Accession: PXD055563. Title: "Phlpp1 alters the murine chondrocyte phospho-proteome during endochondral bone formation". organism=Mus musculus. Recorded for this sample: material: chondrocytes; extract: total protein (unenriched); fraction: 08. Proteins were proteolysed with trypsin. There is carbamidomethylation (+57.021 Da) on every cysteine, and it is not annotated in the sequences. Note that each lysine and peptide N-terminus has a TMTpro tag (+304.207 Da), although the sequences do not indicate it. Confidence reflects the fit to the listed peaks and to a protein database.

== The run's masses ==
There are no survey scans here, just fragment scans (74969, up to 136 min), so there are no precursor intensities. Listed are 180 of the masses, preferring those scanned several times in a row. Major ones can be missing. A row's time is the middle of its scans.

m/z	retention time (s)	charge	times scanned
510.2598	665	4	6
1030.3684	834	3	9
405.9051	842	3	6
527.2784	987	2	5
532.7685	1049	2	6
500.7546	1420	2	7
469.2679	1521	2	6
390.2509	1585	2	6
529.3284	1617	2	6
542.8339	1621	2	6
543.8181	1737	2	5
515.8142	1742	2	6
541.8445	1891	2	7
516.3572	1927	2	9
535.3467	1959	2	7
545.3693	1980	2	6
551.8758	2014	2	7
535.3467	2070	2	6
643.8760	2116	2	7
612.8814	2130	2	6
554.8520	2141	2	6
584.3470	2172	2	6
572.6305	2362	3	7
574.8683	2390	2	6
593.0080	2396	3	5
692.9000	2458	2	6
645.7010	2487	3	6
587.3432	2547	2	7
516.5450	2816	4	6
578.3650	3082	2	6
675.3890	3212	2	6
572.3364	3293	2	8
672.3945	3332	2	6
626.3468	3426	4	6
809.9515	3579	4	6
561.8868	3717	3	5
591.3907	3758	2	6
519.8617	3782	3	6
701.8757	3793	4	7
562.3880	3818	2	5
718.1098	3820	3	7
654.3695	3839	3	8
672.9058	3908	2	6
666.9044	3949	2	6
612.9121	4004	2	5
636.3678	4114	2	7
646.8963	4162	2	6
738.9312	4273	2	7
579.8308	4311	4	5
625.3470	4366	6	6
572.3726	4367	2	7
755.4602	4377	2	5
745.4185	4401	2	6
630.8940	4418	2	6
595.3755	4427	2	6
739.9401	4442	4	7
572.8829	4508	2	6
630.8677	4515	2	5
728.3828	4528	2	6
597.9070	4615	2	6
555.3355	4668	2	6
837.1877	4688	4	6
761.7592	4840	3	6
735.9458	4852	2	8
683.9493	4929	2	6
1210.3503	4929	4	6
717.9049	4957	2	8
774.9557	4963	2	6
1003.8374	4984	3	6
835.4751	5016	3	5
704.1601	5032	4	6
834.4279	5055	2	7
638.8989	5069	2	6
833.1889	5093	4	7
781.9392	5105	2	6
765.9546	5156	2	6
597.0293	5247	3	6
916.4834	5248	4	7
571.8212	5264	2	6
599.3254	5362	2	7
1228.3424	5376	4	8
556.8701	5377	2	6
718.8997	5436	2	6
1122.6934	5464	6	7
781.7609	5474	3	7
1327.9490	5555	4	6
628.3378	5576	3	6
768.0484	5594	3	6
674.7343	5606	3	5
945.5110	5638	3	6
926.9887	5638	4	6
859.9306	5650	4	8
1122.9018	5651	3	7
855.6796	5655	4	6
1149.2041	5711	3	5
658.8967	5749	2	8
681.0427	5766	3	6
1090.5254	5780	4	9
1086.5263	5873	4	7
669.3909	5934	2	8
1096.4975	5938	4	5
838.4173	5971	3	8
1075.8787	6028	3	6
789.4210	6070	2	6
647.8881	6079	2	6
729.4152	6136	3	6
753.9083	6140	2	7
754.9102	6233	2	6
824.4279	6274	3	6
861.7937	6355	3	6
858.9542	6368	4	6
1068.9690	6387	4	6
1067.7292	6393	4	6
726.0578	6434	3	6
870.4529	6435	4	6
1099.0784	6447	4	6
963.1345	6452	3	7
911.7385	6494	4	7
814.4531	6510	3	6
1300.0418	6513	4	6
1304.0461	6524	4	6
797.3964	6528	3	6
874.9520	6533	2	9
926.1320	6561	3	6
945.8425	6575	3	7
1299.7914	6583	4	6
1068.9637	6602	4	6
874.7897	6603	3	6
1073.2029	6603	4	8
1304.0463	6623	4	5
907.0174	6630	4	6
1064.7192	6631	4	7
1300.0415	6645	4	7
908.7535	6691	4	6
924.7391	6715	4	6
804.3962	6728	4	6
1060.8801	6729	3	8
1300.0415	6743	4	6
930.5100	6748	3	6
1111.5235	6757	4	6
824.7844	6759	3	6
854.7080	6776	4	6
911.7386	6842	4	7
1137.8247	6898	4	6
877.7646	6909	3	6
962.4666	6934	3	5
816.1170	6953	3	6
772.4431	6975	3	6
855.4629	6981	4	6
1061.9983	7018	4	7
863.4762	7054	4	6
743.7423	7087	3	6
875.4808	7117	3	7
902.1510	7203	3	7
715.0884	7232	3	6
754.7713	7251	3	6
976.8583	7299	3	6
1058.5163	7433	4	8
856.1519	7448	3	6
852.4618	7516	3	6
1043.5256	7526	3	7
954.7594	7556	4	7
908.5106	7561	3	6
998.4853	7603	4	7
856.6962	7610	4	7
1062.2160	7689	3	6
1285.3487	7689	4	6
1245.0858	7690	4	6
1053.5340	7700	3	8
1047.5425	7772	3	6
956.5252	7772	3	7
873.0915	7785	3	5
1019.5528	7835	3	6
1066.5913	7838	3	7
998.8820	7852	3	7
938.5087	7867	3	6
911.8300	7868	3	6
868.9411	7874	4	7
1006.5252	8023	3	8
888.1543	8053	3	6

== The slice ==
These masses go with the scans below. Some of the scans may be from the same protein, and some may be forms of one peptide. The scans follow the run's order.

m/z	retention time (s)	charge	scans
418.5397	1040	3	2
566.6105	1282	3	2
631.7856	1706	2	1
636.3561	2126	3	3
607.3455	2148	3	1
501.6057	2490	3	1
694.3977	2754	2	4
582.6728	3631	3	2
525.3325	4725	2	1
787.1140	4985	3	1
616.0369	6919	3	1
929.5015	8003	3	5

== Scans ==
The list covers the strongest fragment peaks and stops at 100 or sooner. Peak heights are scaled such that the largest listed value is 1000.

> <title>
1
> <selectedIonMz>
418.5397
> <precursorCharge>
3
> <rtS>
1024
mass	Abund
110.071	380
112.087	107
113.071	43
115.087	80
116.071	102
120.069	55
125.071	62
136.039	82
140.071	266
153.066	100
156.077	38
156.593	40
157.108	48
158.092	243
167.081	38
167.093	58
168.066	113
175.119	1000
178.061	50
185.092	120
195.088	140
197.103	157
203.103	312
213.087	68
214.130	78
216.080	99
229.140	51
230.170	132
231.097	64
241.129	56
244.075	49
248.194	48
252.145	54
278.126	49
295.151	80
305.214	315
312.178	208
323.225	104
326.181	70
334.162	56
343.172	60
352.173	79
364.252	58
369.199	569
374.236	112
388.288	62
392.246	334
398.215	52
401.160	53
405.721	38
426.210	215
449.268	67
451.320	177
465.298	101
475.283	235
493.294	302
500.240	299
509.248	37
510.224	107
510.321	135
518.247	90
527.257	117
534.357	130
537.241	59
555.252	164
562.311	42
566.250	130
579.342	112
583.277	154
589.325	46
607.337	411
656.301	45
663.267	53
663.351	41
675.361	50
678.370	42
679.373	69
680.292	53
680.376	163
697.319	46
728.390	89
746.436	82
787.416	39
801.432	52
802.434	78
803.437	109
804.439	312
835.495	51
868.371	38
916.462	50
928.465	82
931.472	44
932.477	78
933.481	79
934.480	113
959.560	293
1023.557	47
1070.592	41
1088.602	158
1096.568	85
Marked peaks:
- 175.119: y1+ +R
- 312.178: y2+ +H
- 156.593: y2++
- 369.199: y3+ +G
- 500.240: y4+ +M
- 392.246: b1+ +S
- 493.294: b2+ +T
- 607.337: b3+ +N
- 157.108: y1-H2O+
- 158.092: y1-NH3+
- 295.151: y2-NH3+
- 352.173: y3-NH3+
- 583.277: y5-CH4SO+
- 697.319: y6-CH4SO+
- 475.283: b2-H2O+
- 589.325: b3-H2O+
- 364.252: a1+
- 465.298: a2+
- 579.342: a3+
- 110.071: immonium H
- 112.087: immonium R-NH3
- 305.214: cleaved tag
Candidate peptides:
#1 STNM[Oxidation]MGHR | very strong, 98%
Source protein: Translocation protein SEC62 (Sec62, Q8BU14)

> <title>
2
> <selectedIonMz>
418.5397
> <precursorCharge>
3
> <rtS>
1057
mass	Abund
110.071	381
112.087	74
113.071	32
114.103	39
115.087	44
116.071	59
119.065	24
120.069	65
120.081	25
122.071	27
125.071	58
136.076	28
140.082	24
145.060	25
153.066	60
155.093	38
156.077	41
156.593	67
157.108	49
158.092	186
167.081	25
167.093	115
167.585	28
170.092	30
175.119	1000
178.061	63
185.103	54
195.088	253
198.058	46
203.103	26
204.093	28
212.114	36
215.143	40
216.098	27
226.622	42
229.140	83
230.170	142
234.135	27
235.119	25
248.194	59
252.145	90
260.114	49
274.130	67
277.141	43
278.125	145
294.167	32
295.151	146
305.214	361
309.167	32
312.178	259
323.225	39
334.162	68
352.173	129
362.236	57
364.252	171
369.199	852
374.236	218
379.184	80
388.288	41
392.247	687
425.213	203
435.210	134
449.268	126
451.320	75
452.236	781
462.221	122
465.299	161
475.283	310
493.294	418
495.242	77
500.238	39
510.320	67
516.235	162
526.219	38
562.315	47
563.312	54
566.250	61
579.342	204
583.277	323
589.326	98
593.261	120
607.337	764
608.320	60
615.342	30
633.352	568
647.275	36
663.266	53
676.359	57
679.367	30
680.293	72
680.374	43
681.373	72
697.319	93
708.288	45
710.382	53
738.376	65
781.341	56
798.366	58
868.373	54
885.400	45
Same precursor as scan 1. A modification may sit on another residue here, which would move the fragments between the two sites. Shared peaks include scan 1's b1+, b2+, b3+, y1+, y2+, y2++ and y3+.
Marked peaks:
- 175.119: y1+ +R
- 312.178: y2+ +H
- 156.593: y2++
- 369.199: y3+ +G
- 185.103: y3++
- 516.235: y4+ +M[Oxidation]
- 647.275: y5+ +M
- 392.247: b1+ +S
- 493.294: b2+ +T
- 607.337: b3+ +N
- 738.376: b4+ +M
- 157.108: y1-H2O+
- 158.092: y1-NH3+
- 294.167: y2-H2O+
- 295.151: y2-NH3+
- 352.173: y3-NH3+
- 452.236: y4-CH4SO+
- 583.277: y5-CH4SO+
- 697.319: y6-CH4SO+
- 798.366: y7-CH4SO+
- 475.283: b2-H2O+
- 589.326: b3-H2O+
- 364.252: a1+
- 465.299: a2+
- 579.342: a3+
- 710.382: a4+
- 167.093: internal GH-CO
- 195.088: internal GH
- 216.098: internal TN
- 110.071: immonium H
- 112.087: immonium R-NH3
- 305.214: cleaved tag
Candidate peptides:
#1 STNMM[Oxidation]GHR | very strong, 98%
Source protein: Translocation protein SEC62 (Sec62, Q8BU14)

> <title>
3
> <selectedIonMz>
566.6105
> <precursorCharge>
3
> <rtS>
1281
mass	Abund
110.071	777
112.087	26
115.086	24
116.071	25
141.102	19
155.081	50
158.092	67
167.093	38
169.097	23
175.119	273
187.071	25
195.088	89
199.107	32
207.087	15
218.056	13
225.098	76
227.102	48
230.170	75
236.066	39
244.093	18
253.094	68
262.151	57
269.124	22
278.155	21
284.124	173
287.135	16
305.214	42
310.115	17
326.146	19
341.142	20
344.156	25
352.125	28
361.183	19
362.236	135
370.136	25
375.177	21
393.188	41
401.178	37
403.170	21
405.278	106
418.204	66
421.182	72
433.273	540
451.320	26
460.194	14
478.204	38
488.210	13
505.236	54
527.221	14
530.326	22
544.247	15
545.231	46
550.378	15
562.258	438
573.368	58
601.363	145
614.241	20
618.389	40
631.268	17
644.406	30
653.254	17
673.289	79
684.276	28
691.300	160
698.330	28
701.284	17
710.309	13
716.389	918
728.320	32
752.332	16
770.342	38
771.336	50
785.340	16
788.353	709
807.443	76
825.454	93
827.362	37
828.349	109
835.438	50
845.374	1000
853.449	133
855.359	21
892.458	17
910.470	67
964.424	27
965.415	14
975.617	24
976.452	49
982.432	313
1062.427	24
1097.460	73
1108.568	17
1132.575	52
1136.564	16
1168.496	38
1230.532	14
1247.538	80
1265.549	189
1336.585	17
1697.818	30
Marked peaks:
- 175.119: y1+ +R
- 361.183: y3+ +GE
- 418.204: y4+ +G
- 505.236: y5+ +S
- 562.258: y6+ +G
- 691.300: y7+ +E
- 788.353: y8+ +P
- 845.374: y9+ +G
- 982.432: y10+ +H
- 1097.460: y11+ +D
- 1168.496: y12+ +A
- 1265.549: y13+ +P
- 1336.585: y14+ +A
- 362.236: b1+ +G
- 433.273: b2+ +A
- 530.326: b3+ +P
- 601.363: b4+ +A
- 716.389: b5+ +D
- 853.449: b6+ +H
- 910.470: b7+ +G
- 1136.564: b9+ +PE
- 158.092: y1-NH3+
- 287.135: y2-NH3+
- 344.156: y3-NH3+
- 401.178: y4-NH3+
- 488.210: y5-NH3+
- 544.247: y6-H2O+
- 545.231: y6-NH3+
- 673.289: y7-H2O+
- 770.342: y8-H2O+
- 827.362: y9-H2O+
- 828.349: y9-NH3+
- 964.424: y10-H2O+
- 965.415: y10-NH3+
- 1247.538: y13-H2O+
- 835.438: b6-H2O+
- 892.458: b7-H2O+
- 405.278: a2+
- 573.368: a4+
- 825.454: a6+
- 1108.568: a9+
- 1697.818: p+
- 141.102: internal AP-CO
- 155.081: internal GP
- 167.093: internal HG-CO
- 169.097: internal AP
- 187.071: internal AD
- 195.088: internal HG
- 199.107: internal PE-CO
- 225.098: internal DH-CO
- 227.102: internal PE
- 244.093: internal GGE
- 253.094: internal DH
- 284.124: internal PAD
- 310.115: internal DHG
- 341.142: internal GPEG
- 421.182: internal PADH
- 478.204: internal PADHG
- 110.071: immonium H
- 112.087: immonium R-NH3
- 305.214: cleaved tag
Candidate peptides:
#1 GAPADHGPEGSGGER | very strong, 99%
Source protein: Translocation protein SEC62 (Sec62, Q8BU14)

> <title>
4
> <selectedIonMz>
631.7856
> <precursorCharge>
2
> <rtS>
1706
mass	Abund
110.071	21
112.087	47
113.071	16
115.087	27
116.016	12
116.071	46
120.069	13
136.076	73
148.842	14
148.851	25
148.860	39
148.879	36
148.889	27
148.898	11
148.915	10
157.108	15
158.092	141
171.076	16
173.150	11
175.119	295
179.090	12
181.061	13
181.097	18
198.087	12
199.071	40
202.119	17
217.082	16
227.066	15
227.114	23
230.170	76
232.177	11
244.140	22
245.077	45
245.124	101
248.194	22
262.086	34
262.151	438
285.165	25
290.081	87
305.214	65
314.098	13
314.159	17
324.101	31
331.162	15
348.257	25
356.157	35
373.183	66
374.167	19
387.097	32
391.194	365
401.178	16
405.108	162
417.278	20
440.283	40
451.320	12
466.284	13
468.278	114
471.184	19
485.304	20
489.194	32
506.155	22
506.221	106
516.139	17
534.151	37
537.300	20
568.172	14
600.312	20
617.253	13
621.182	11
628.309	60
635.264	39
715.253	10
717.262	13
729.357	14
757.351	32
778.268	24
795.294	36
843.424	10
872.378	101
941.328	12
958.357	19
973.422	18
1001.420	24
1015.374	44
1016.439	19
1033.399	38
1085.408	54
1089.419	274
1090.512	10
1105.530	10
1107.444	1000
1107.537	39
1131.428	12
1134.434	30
Marked peaks:
- 175.119: y1+ +R
- 262.151: y2+ +S
- 391.194: y3+ +E
- 506.221: y4+ +D
- 635.264: y5+ +E
- 795.294: y6+ +C
- 468.278: b1+ +Y
- 628.309: b2+ +C
- 757.351: b3+ +E
- 872.378: b4+ +D
- 1001.420: b5+ +E
- 157.108: y1-H2O+
- 158.092: y1-NH3+
- 244.140: y2-H2O+
- 245.124: y2-NH3+
- 373.183: y3-H2O+
- 374.167: y3-NH3+
- 489.194: y4-NH3+
- 617.253: y5-H2O+
- 778.268: y6-NH3+
- 440.283: a1+
- 600.312: a2+
- 729.357: a3+
- 973.422: a5+
- 199.071: internal ES-H2O
- 217.082: internal ES
- 227.066: internal ED-H2O
- 245.077: internal ED
- 262.086: internal CE-CO
- 290.081: internal CE
- 387.097: internal CED-H2O
- 405.108: internal CED
- 534.151: internal CEDE
- 112.087: immonium R-NH3
- 136.076: immonium Y
- 305.214: cleaved tag
Candidate peptides:
#1 YCEDESR | very strong, 99%
Source protein: Symplekin (Sympk, Q80X82)

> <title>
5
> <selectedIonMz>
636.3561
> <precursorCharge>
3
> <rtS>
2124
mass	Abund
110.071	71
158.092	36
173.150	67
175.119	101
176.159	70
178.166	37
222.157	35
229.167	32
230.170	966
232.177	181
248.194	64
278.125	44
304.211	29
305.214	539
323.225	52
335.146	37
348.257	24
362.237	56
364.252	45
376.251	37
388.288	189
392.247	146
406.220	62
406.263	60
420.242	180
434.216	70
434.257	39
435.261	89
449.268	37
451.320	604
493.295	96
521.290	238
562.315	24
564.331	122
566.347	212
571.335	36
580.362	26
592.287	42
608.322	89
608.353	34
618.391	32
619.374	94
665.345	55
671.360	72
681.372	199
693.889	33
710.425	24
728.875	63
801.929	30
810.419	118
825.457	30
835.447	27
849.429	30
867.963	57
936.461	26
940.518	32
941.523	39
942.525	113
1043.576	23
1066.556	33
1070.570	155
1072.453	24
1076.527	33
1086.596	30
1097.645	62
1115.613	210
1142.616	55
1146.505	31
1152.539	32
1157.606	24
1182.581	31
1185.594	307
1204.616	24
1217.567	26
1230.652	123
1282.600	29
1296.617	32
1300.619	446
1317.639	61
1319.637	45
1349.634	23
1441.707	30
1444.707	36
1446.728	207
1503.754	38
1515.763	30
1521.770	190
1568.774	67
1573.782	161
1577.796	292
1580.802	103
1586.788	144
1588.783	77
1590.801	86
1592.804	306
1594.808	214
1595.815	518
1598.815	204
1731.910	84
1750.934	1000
Marked peaks:
- 451.320: y1+ +K
- 566.347: y2+ +D
- 681.372: y3+ +D
- 810.419: y4+ +E
- 693.889: y7++ +SGK
- 392.247: b1+ +S
- 521.290: b2+ +E
- 608.322: b3+ +S
- 665.345: b4+ +G
- 1097.645: b5+ +K
- 671.360: b7++ +ED
- 728.875: b8++ +D
- 364.252: a1+
- 493.295: a2+
- 305.214: cleaved tag
Candidate peptides:
#1 SESGKEDDK | very strong, 99%
Source protein: Translocation protein SEC62 (Sec62, Q8BU14)

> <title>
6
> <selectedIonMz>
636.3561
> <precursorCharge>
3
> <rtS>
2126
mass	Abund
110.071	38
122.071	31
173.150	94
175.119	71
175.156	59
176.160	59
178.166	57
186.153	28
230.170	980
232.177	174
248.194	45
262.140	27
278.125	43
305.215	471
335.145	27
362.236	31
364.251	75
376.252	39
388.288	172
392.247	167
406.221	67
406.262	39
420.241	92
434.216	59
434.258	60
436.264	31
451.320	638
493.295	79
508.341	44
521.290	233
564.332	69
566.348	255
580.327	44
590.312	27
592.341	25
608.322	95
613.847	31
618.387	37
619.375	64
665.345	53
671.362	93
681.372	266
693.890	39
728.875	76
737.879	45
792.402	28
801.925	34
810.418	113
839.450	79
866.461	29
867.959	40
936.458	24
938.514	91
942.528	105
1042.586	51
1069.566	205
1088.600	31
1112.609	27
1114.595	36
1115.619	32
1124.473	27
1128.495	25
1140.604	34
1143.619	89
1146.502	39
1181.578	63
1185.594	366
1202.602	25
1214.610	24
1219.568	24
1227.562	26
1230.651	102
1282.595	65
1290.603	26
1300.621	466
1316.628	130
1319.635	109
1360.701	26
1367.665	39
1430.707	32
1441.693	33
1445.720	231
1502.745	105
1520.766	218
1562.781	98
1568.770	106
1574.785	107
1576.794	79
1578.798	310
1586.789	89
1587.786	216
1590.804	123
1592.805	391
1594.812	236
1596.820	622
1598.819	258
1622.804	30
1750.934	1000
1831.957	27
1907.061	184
The same precursor as scan 5 and at about the same time. The peaks in common include that scan's b4+, b7++, b8++, y1+, y2+, y3+, y4+ and y7++.
Marked peaks:
- 451.320: y1+ +K
- 566.348: y2+ +D
- 681.372: y3+ +D
- 810.418: y4+ +E
- 693.890: y7++ +SGK
- 392.247: b1+ +S
- 521.290: b2+ +E
- 608.322: b3+ +S
- 665.345: b4+ +G
- 613.847: b6++ +KE
- 671.362: b7++ +D
- 728.875: b8++ +D
- 792.402: y4-H2O+
- 590.312: b3-H2O+
- 364.251: a1+
- 493.295: a2+
- 580.327: a3+
- 1907.061: p+
- 305.215: cleaved tag
Candidate peptides:
#1 SESGKEDDK | very strong, 99%
Source protein: Translocation protein SEC62 (Sec62, Q8BU14)

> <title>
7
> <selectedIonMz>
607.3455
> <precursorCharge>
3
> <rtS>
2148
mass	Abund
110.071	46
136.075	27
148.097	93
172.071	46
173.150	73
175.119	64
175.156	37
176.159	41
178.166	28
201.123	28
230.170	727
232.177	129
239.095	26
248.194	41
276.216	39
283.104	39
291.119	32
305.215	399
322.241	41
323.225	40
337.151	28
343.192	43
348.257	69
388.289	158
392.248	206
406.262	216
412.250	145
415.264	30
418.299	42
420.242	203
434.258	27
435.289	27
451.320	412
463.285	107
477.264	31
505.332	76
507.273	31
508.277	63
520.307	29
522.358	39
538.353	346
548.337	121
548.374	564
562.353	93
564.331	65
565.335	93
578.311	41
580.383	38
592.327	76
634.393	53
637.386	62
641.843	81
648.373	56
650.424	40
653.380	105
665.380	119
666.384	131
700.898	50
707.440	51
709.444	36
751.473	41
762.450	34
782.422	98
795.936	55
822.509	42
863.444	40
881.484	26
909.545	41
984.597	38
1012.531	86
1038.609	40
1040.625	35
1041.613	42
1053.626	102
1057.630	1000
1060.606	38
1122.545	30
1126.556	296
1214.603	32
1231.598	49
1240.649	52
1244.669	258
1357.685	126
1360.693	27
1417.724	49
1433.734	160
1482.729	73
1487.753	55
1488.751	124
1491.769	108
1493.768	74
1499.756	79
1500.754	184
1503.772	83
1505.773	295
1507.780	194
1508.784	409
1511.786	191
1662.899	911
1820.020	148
Marked peaks:
- 451.320: y1+ +K
- 538.353: y2+ +S
- 653.380: y3+ +D
- 782.422: y4+ +E
- 700.898: y7++ +GEK
- 420.242: b1+ +D
- 477.264: b2+ +G
- 1038.609: b4+ +EK
- 641.843: b6++ +ED
- 392.248: a1+
- 578.311: a3+
- 1820.020: p+
- 305.215: cleaved tag
Candidate peptides:
#1 DGEKEDSK | strong, 90%
Source protein: Translocation protein SEC62 (Sec62, Q8BU14)

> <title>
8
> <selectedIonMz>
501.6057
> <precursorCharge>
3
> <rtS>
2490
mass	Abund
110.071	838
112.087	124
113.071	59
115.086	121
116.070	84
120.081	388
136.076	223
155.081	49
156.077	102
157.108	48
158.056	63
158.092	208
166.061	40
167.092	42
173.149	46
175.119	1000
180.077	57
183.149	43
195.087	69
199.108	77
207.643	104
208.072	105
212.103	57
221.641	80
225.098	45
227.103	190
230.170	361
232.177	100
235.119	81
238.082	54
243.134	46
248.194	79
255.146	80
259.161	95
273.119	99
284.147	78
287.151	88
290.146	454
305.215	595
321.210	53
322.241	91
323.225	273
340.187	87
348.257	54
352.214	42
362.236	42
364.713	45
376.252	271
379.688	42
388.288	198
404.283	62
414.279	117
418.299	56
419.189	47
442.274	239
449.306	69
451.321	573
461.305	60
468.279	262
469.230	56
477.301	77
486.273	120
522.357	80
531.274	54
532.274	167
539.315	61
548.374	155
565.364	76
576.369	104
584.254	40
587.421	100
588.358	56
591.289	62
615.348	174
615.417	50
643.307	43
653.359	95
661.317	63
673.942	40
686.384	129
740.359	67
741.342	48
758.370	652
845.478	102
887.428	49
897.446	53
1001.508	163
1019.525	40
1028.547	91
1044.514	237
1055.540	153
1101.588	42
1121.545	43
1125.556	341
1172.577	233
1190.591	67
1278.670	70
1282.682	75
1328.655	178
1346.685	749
Marked peaks:
- 175.119: y1+ +R
- 290.146: y2+ +D
- 419.189: y3+ +E
- 532.274: y4+ +L
- 661.317: y5+ +E
- 758.370: y6+ +P
- 379.688: y6++
- 531.274: y8++ +FR
- 442.274: b1+ +H
- 221.641: b1++
- 486.273: b5++
- 157.108: y1-H2O+
- 158.092: y1-NH3+
- 273.119: y2-NH3+
- 643.307: y5-H2O+
- 740.359: y6-H2O+
- 741.342: y6-NH3+
- 897.446: y7-NH3+
- 1044.514: y8-NH3+
- 364.713: b3-NH3++
- 414.279: a1+
- 340.187: internal PEL
- 469.230: internal PELE
- 584.254: internal PELED
- 110.071: immonium H
- 112.087: immonium R-NH3
- 120.081: immonium F
- 305.215: cleaved tag
Candidate peptides:
#1 HFRPELEDR | very strong, 99%
Source protein: NADH dehydrogenase [ubiquinone] flavoprotein 1, mitochondrial (Ndufv1, Q91YT0)

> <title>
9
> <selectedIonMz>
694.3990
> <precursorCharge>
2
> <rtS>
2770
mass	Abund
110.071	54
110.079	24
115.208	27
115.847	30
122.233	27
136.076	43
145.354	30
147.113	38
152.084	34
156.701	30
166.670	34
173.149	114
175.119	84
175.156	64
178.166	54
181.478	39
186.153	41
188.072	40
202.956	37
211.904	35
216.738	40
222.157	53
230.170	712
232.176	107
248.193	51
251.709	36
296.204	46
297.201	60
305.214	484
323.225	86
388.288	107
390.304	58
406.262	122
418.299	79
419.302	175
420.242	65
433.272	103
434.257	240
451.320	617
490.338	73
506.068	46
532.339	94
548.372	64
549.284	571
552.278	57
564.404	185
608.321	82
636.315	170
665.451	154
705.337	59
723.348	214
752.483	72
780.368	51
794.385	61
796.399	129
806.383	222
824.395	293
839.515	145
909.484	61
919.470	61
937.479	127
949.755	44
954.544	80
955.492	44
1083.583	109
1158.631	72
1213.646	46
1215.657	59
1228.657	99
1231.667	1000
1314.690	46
Marked peaks:
- 451.320: y1+ +K
- 564.404: y2+ +L
- 665.451: y3+ +T
- 752.483: y4+ +S
- 839.515: y5+ +S
- 954.544: y6+ +D
- 434.257: b1+ +E
- 549.284: b2+ +D
- 636.315: b3+ +S
- 723.348: b4+ +S
- 824.395: b5+ +T
- 937.479: b6+ +L
- 705.337: b4-H2O+
- 806.383: b5-H2O+
- 919.470: b6-H2O+
- 406.262: a1+
- 608.321: a3+
- 796.399: a5+
- 909.484: a6+
- 305.214: cleaved tag
Candidate peptides:
#1 EDSSTLK | very strong, 99%
Source protein: Elongator complex protein 1 (Elp1, Q7TT37)

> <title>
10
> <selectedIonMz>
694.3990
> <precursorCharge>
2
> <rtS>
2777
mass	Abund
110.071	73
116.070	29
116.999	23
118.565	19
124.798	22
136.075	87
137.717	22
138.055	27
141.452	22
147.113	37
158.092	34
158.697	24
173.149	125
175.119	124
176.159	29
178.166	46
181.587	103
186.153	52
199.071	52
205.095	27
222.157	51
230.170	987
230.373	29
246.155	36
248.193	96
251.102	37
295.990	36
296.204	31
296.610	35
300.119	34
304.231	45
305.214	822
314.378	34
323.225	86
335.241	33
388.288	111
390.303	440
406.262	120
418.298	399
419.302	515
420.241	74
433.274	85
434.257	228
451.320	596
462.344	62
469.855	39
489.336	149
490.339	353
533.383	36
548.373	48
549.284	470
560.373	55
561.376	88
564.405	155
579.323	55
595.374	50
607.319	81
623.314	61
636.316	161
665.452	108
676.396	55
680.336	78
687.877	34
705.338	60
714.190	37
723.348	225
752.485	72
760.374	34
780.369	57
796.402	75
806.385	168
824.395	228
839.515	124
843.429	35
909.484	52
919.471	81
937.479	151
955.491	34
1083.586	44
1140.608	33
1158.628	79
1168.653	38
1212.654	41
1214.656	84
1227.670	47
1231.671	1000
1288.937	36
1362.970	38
The same precursor as scan 9 and at about the same time. The peaks in common include that scan's b4+, b5+, b6+, y1+, y2+, y3+, y4+ and y5+.
Marked peaks:
- 451.320: y1+ +K
- 564.405: y2+ +L
- 665.452: y3+ +T
- 752.485: y4+ +S
- 839.515: y5+ +S
- 434.257: b1+ +E
- 549.284: b2+ +D
- 636.316: b3+ +S
- 723.348: b4+ +S
- 824.395: b5+ +T
- 937.479: b6+ +L
- 705.338: b4-H2O+
- 806.385: b5-H2O+
- 919.471: b6-H2O+
- 406.262: a1+
- 796.402: a5+
- 909.484: a6+
- 305.214: cleaved tag
Candidate peptides:
#1 EDSSTLK | very strong, 99%
Source protein: Elongator complex protein 1 (Elp1, Q7TT37)

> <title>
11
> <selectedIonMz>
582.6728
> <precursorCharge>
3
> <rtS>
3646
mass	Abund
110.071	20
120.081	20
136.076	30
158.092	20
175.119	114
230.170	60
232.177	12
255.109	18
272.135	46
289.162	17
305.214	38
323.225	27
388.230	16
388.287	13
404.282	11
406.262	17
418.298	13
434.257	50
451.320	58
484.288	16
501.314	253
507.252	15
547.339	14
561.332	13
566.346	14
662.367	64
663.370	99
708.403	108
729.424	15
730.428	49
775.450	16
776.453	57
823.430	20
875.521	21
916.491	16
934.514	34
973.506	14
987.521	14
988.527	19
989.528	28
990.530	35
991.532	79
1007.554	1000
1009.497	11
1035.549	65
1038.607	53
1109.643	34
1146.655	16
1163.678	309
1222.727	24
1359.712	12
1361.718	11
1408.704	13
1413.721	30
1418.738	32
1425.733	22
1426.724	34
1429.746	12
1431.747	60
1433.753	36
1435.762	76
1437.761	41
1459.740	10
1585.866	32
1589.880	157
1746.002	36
Marked peaks:
- 175.119: y1+ +R
- 708.403: y6+
- 823.430: y7+ +D
- 1009.497: y9+ +GE
- 1038.607: b4+
- 1109.643: b5+ +A
- 1222.727: b6+ +L
- 158.092: y1-NH3+
- 507.252: y4-NH3+
- 1746.002: p+
- 120.081: immonium F
- 305.214: cleaved tag
Candidate peptides:
#1 KGEDALFTTR | strong, 90%
Source protein: Translocation protein SEC62 (Sec62, Q8BU14)
Apparently also in the isolation window: EIDLVNR (2+, m/z 581.84): y2+ 289.162, y3+ 388.230, y4+ 501.314, b2+ 547.339, b3+ 662.367, y6+ 729.424, b4+ 775.450

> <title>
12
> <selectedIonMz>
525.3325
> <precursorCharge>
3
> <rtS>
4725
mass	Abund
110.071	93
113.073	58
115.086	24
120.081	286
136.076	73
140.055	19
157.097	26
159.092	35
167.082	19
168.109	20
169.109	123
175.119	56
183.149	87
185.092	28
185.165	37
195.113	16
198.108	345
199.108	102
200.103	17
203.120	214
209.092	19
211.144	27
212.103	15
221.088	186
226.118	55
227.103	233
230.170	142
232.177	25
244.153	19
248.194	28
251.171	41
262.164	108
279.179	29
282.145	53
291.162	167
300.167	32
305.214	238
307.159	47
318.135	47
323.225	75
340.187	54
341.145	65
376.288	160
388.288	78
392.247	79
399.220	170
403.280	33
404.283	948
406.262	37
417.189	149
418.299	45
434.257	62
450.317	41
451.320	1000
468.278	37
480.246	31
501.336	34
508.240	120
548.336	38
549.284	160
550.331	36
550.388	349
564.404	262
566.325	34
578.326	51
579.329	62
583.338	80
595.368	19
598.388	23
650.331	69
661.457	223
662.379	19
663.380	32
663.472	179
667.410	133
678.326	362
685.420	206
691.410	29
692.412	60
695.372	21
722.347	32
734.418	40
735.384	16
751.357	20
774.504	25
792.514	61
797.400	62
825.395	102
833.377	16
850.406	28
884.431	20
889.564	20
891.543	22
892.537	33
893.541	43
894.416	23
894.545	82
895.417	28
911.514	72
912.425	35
Marked peaks:
- 451.320: y1+ +K
- 550.388: y2+ +V
- 663.472: y3+ +L
- 792.514: y4+ +E
- 889.564: y5+ +P
- 404.283: b1+ +V
- 501.336: b2+ +P
- 598.388: b3+ +P
- 685.420: b4+ +S
- 911.514: b6+ +PE
- 774.504: y4-H2O+
- 667.410: b4-H2O+
- 376.288: a1+
- 282.145: internal PPS
- 340.187: internal PEL
- 508.240: internal PPSPE
- 305.214: cleaved tag
Candidate peptides:
#1 VPPSPELVK | very strong, 99%
Source protein: Symplekin (Sympk, Q80X82)

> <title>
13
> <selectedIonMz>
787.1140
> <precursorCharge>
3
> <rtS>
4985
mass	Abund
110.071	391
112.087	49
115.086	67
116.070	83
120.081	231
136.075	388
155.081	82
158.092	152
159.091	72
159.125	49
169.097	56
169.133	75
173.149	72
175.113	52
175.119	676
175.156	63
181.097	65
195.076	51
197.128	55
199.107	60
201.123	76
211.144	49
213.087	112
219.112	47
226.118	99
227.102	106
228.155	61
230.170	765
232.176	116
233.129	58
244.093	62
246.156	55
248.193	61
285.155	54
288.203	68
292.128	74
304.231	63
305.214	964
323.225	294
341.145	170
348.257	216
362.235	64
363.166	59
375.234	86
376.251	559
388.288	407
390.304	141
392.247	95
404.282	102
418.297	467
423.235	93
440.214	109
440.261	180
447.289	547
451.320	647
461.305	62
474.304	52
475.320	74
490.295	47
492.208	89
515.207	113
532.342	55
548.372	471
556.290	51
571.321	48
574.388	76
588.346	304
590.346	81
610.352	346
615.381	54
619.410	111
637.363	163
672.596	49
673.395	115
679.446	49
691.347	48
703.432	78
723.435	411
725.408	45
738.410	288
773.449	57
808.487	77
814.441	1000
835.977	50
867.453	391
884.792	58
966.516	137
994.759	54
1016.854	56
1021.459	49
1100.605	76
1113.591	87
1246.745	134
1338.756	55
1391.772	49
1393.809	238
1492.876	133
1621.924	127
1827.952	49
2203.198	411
Marked peaks:
- 175.119: y1+ +R
- 288.203: y2+ +L
- 375.234: y3+ +S
- 474.304: y4+ +V
- 588.346: y5+ +N
- 814.441: y7+ +PE
- 1246.745: y8+ +K
- 1393.809: y9+ +F
- 1492.876: y10+ +V
- 1621.924: y11+ +E
- 376.251: b1+ +A
- 447.289: b2+ +A
- 610.352: b3+ +Y
- 738.410: b4+ +Q
- 867.453: b5+ +E
- 966.516: b6+ +V
- 1113.591: b7+ +F
- 773.449: b8++ +K
- 158.092: y1-NH3+
- 571.321: y5-NH3+
- 348.257: a1+
- 341.145: internal PEN
- 363.166: internal AYQ
- 440.214: internal PENV
- 492.208: internal AYQE
- 679.446: internal VFK
- 808.487: internal EVFK
- 112.087: immonium R-NH3
- 120.081: immonium F
- 136.075: immonium Y
- 305.214: cleaved tag
Candidate peptides:
#1 AAYQEVFKPENVSLR | very strong, 99%
Source protein: Nonsense-mediated mRNA decay factor SMG5 (Smg5, Q6ZPY2)

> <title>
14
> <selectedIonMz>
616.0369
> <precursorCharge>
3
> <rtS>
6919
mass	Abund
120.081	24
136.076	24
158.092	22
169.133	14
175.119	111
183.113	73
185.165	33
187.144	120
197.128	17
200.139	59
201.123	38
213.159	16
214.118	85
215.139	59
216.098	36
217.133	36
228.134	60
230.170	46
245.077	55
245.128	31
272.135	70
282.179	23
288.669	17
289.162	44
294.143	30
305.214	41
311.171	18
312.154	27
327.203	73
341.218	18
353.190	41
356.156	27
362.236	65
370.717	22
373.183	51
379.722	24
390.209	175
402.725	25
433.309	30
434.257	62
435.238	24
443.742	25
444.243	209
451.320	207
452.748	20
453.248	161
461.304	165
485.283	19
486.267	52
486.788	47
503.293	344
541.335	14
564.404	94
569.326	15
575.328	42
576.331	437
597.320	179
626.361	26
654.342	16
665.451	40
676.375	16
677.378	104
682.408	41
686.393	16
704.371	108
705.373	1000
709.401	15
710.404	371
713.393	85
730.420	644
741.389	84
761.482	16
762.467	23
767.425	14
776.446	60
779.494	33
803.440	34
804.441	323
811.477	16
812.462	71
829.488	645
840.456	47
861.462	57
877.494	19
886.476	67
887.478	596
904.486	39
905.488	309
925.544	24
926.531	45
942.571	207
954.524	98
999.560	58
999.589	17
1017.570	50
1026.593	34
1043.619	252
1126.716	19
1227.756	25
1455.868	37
Marked peaks:
- 451.320: y1+ +K
- 564.404: y2+ +L
- 665.451: y3+ +T
- 779.494: y4+ +N
- 434.257: b1+ +E
- 597.320: b2+ +Y
- 710.404: b3+ +L
- 954.524: b5+ +PF
- 433.309: y1-H2O+
- 761.482: y4-H2O+
- 762.467: y4-NH3+
- 569.326: a2+
- 682.408: a3+
- 926.531: a5+
- 120.081: immonium F
- 136.076: immonium Y
- 305.214: cleaved tag
Candidate peptides:
#1 EYLPFLNTLK | strong, 90%
Source protein: Elongator complex protein 1 (Elp1, Q7TT37)
Apparently also in the isolation window: GVDEVTIVNILTNR (3+, m/z 616.36): y1+ 175.119, y2+ 289.162, y3+ 390.209, b2+ 461.304, y4+ 503.293, b3+ 576.331, b4+ 705.373, y6+ 730.420, b5+ 804.441, y7+ 829.488, b6+ 905.488, y8+ 942.571, y9+ 1043.619

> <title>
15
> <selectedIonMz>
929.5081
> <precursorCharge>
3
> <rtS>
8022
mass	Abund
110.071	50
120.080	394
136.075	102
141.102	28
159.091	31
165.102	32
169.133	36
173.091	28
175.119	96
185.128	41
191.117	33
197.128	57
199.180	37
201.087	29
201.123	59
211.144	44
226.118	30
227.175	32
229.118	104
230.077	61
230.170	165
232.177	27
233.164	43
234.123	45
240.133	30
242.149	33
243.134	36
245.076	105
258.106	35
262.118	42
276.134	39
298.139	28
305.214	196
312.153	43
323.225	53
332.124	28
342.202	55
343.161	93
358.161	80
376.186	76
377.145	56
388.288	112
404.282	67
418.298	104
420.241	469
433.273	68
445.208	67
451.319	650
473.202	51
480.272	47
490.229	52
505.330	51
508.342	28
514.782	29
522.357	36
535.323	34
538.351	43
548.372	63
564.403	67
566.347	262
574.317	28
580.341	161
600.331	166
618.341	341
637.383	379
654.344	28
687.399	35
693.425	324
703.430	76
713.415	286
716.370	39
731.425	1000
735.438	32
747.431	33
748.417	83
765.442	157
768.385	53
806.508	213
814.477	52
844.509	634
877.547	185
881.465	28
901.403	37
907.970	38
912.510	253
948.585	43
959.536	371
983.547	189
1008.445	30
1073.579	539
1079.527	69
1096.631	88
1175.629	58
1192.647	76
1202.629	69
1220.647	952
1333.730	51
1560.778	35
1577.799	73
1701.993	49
Marked peaks:
- 451.319: y1+ +K
- 566.347: y2+ +D
- 637.383: y3+ +A
- 765.442: y4+ +Q
- 912.510: y5+ +F
- 983.547: y6+ +A
- 1096.631: y7+ +I
- 420.241: b1+ +D
- 618.341: b3+ +PT
- 731.425: b4+ +L
- 844.509: b5+ +L
- 959.536: b6+ +D
- 1073.579: b7+ +N
- 1220.647: b8+ +F
- 1333.730: b9+ +L
- 1577.799: b11+ +DE
- 747.431: y4-H2O+
- 748.417: y4-NH3+
- 1175.629: y18-NH3++
- 600.331: b3-H2O+
- 713.415: b4-H2O+
- 1202.629: b8-H2O+
- 1560.778: b11-NH3+
- 703.430: a4+
- 1192.647: a8+
- 185.128: internal IA
- 199.180: internal LL-CO
- 201.123: internal LD-CO
- 227.175: internal LL
- 229.118: internal LD
- 230.077: internal DN
- 234.123: internal NF-CO
- 243.134: internal EI
- 245.076: internal DE
- 262.118: internal NF
- 276.134: internal FQ
- 342.202: internal LLD
- 343.161: internal LDN
- 358.161: internal LDE
- 376.186: internal FLD
- 377.145: internal DNF
- 490.229: internal LDNF
- 654.344: internal PTLLDN
- 120.080: immonium F
- 305.214: cleaved tag
Candidate peptides:
#1 DPTLLDNFLDEIIAFQADK | very strong, 99%
Source protein: Symplekin (Sympk, Q80X82)

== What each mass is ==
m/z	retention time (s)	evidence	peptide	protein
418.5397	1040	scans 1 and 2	STNMM[Oxidation]GHR	Sec62
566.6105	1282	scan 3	GAPADHGPEGSGGER	Sec62
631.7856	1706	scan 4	YCEDESR	Sympk
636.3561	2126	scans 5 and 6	SESGKEDDK	Sec62
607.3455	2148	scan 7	DGEKEDSK	Sec62
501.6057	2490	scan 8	HFRPELEDR	Ndufv1
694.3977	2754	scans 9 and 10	EDSSTLK	Elp1
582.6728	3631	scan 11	KGEDALFTTR	Sec62
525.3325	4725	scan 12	VPPSPELVK	Sympk
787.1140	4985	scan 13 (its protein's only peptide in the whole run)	AAYQEVFKPENVSLR	Smg5 (rests on one peptide)
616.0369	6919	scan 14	EYLPFLNTLK	Elp1
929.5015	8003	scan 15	DPTLLDNFLDEIIAFQADK	Sympk

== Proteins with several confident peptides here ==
- Scans 1, 2, 3, 5, 6, 7 and 11: 5 peptides of Translocation protein SEC62 (Sec62, Q8BU14). These scans cover residues 36-43, 66-75, 115-123, 144-151 and 325-339 of its 398 residues.
- Scans 4, 12 and 15: 3 peptides of Symplekin (Sympk, Q80X82). These scans cover residues 66-84, 685-691 and 867-875 of its 1288 residues.
- Scans 9, 10 and 14: 2 peptides of Elongator complex protein 1 (Elp1, Q7TT37). These scans cover residues 311-317 and 917-926 of its 1333 residues.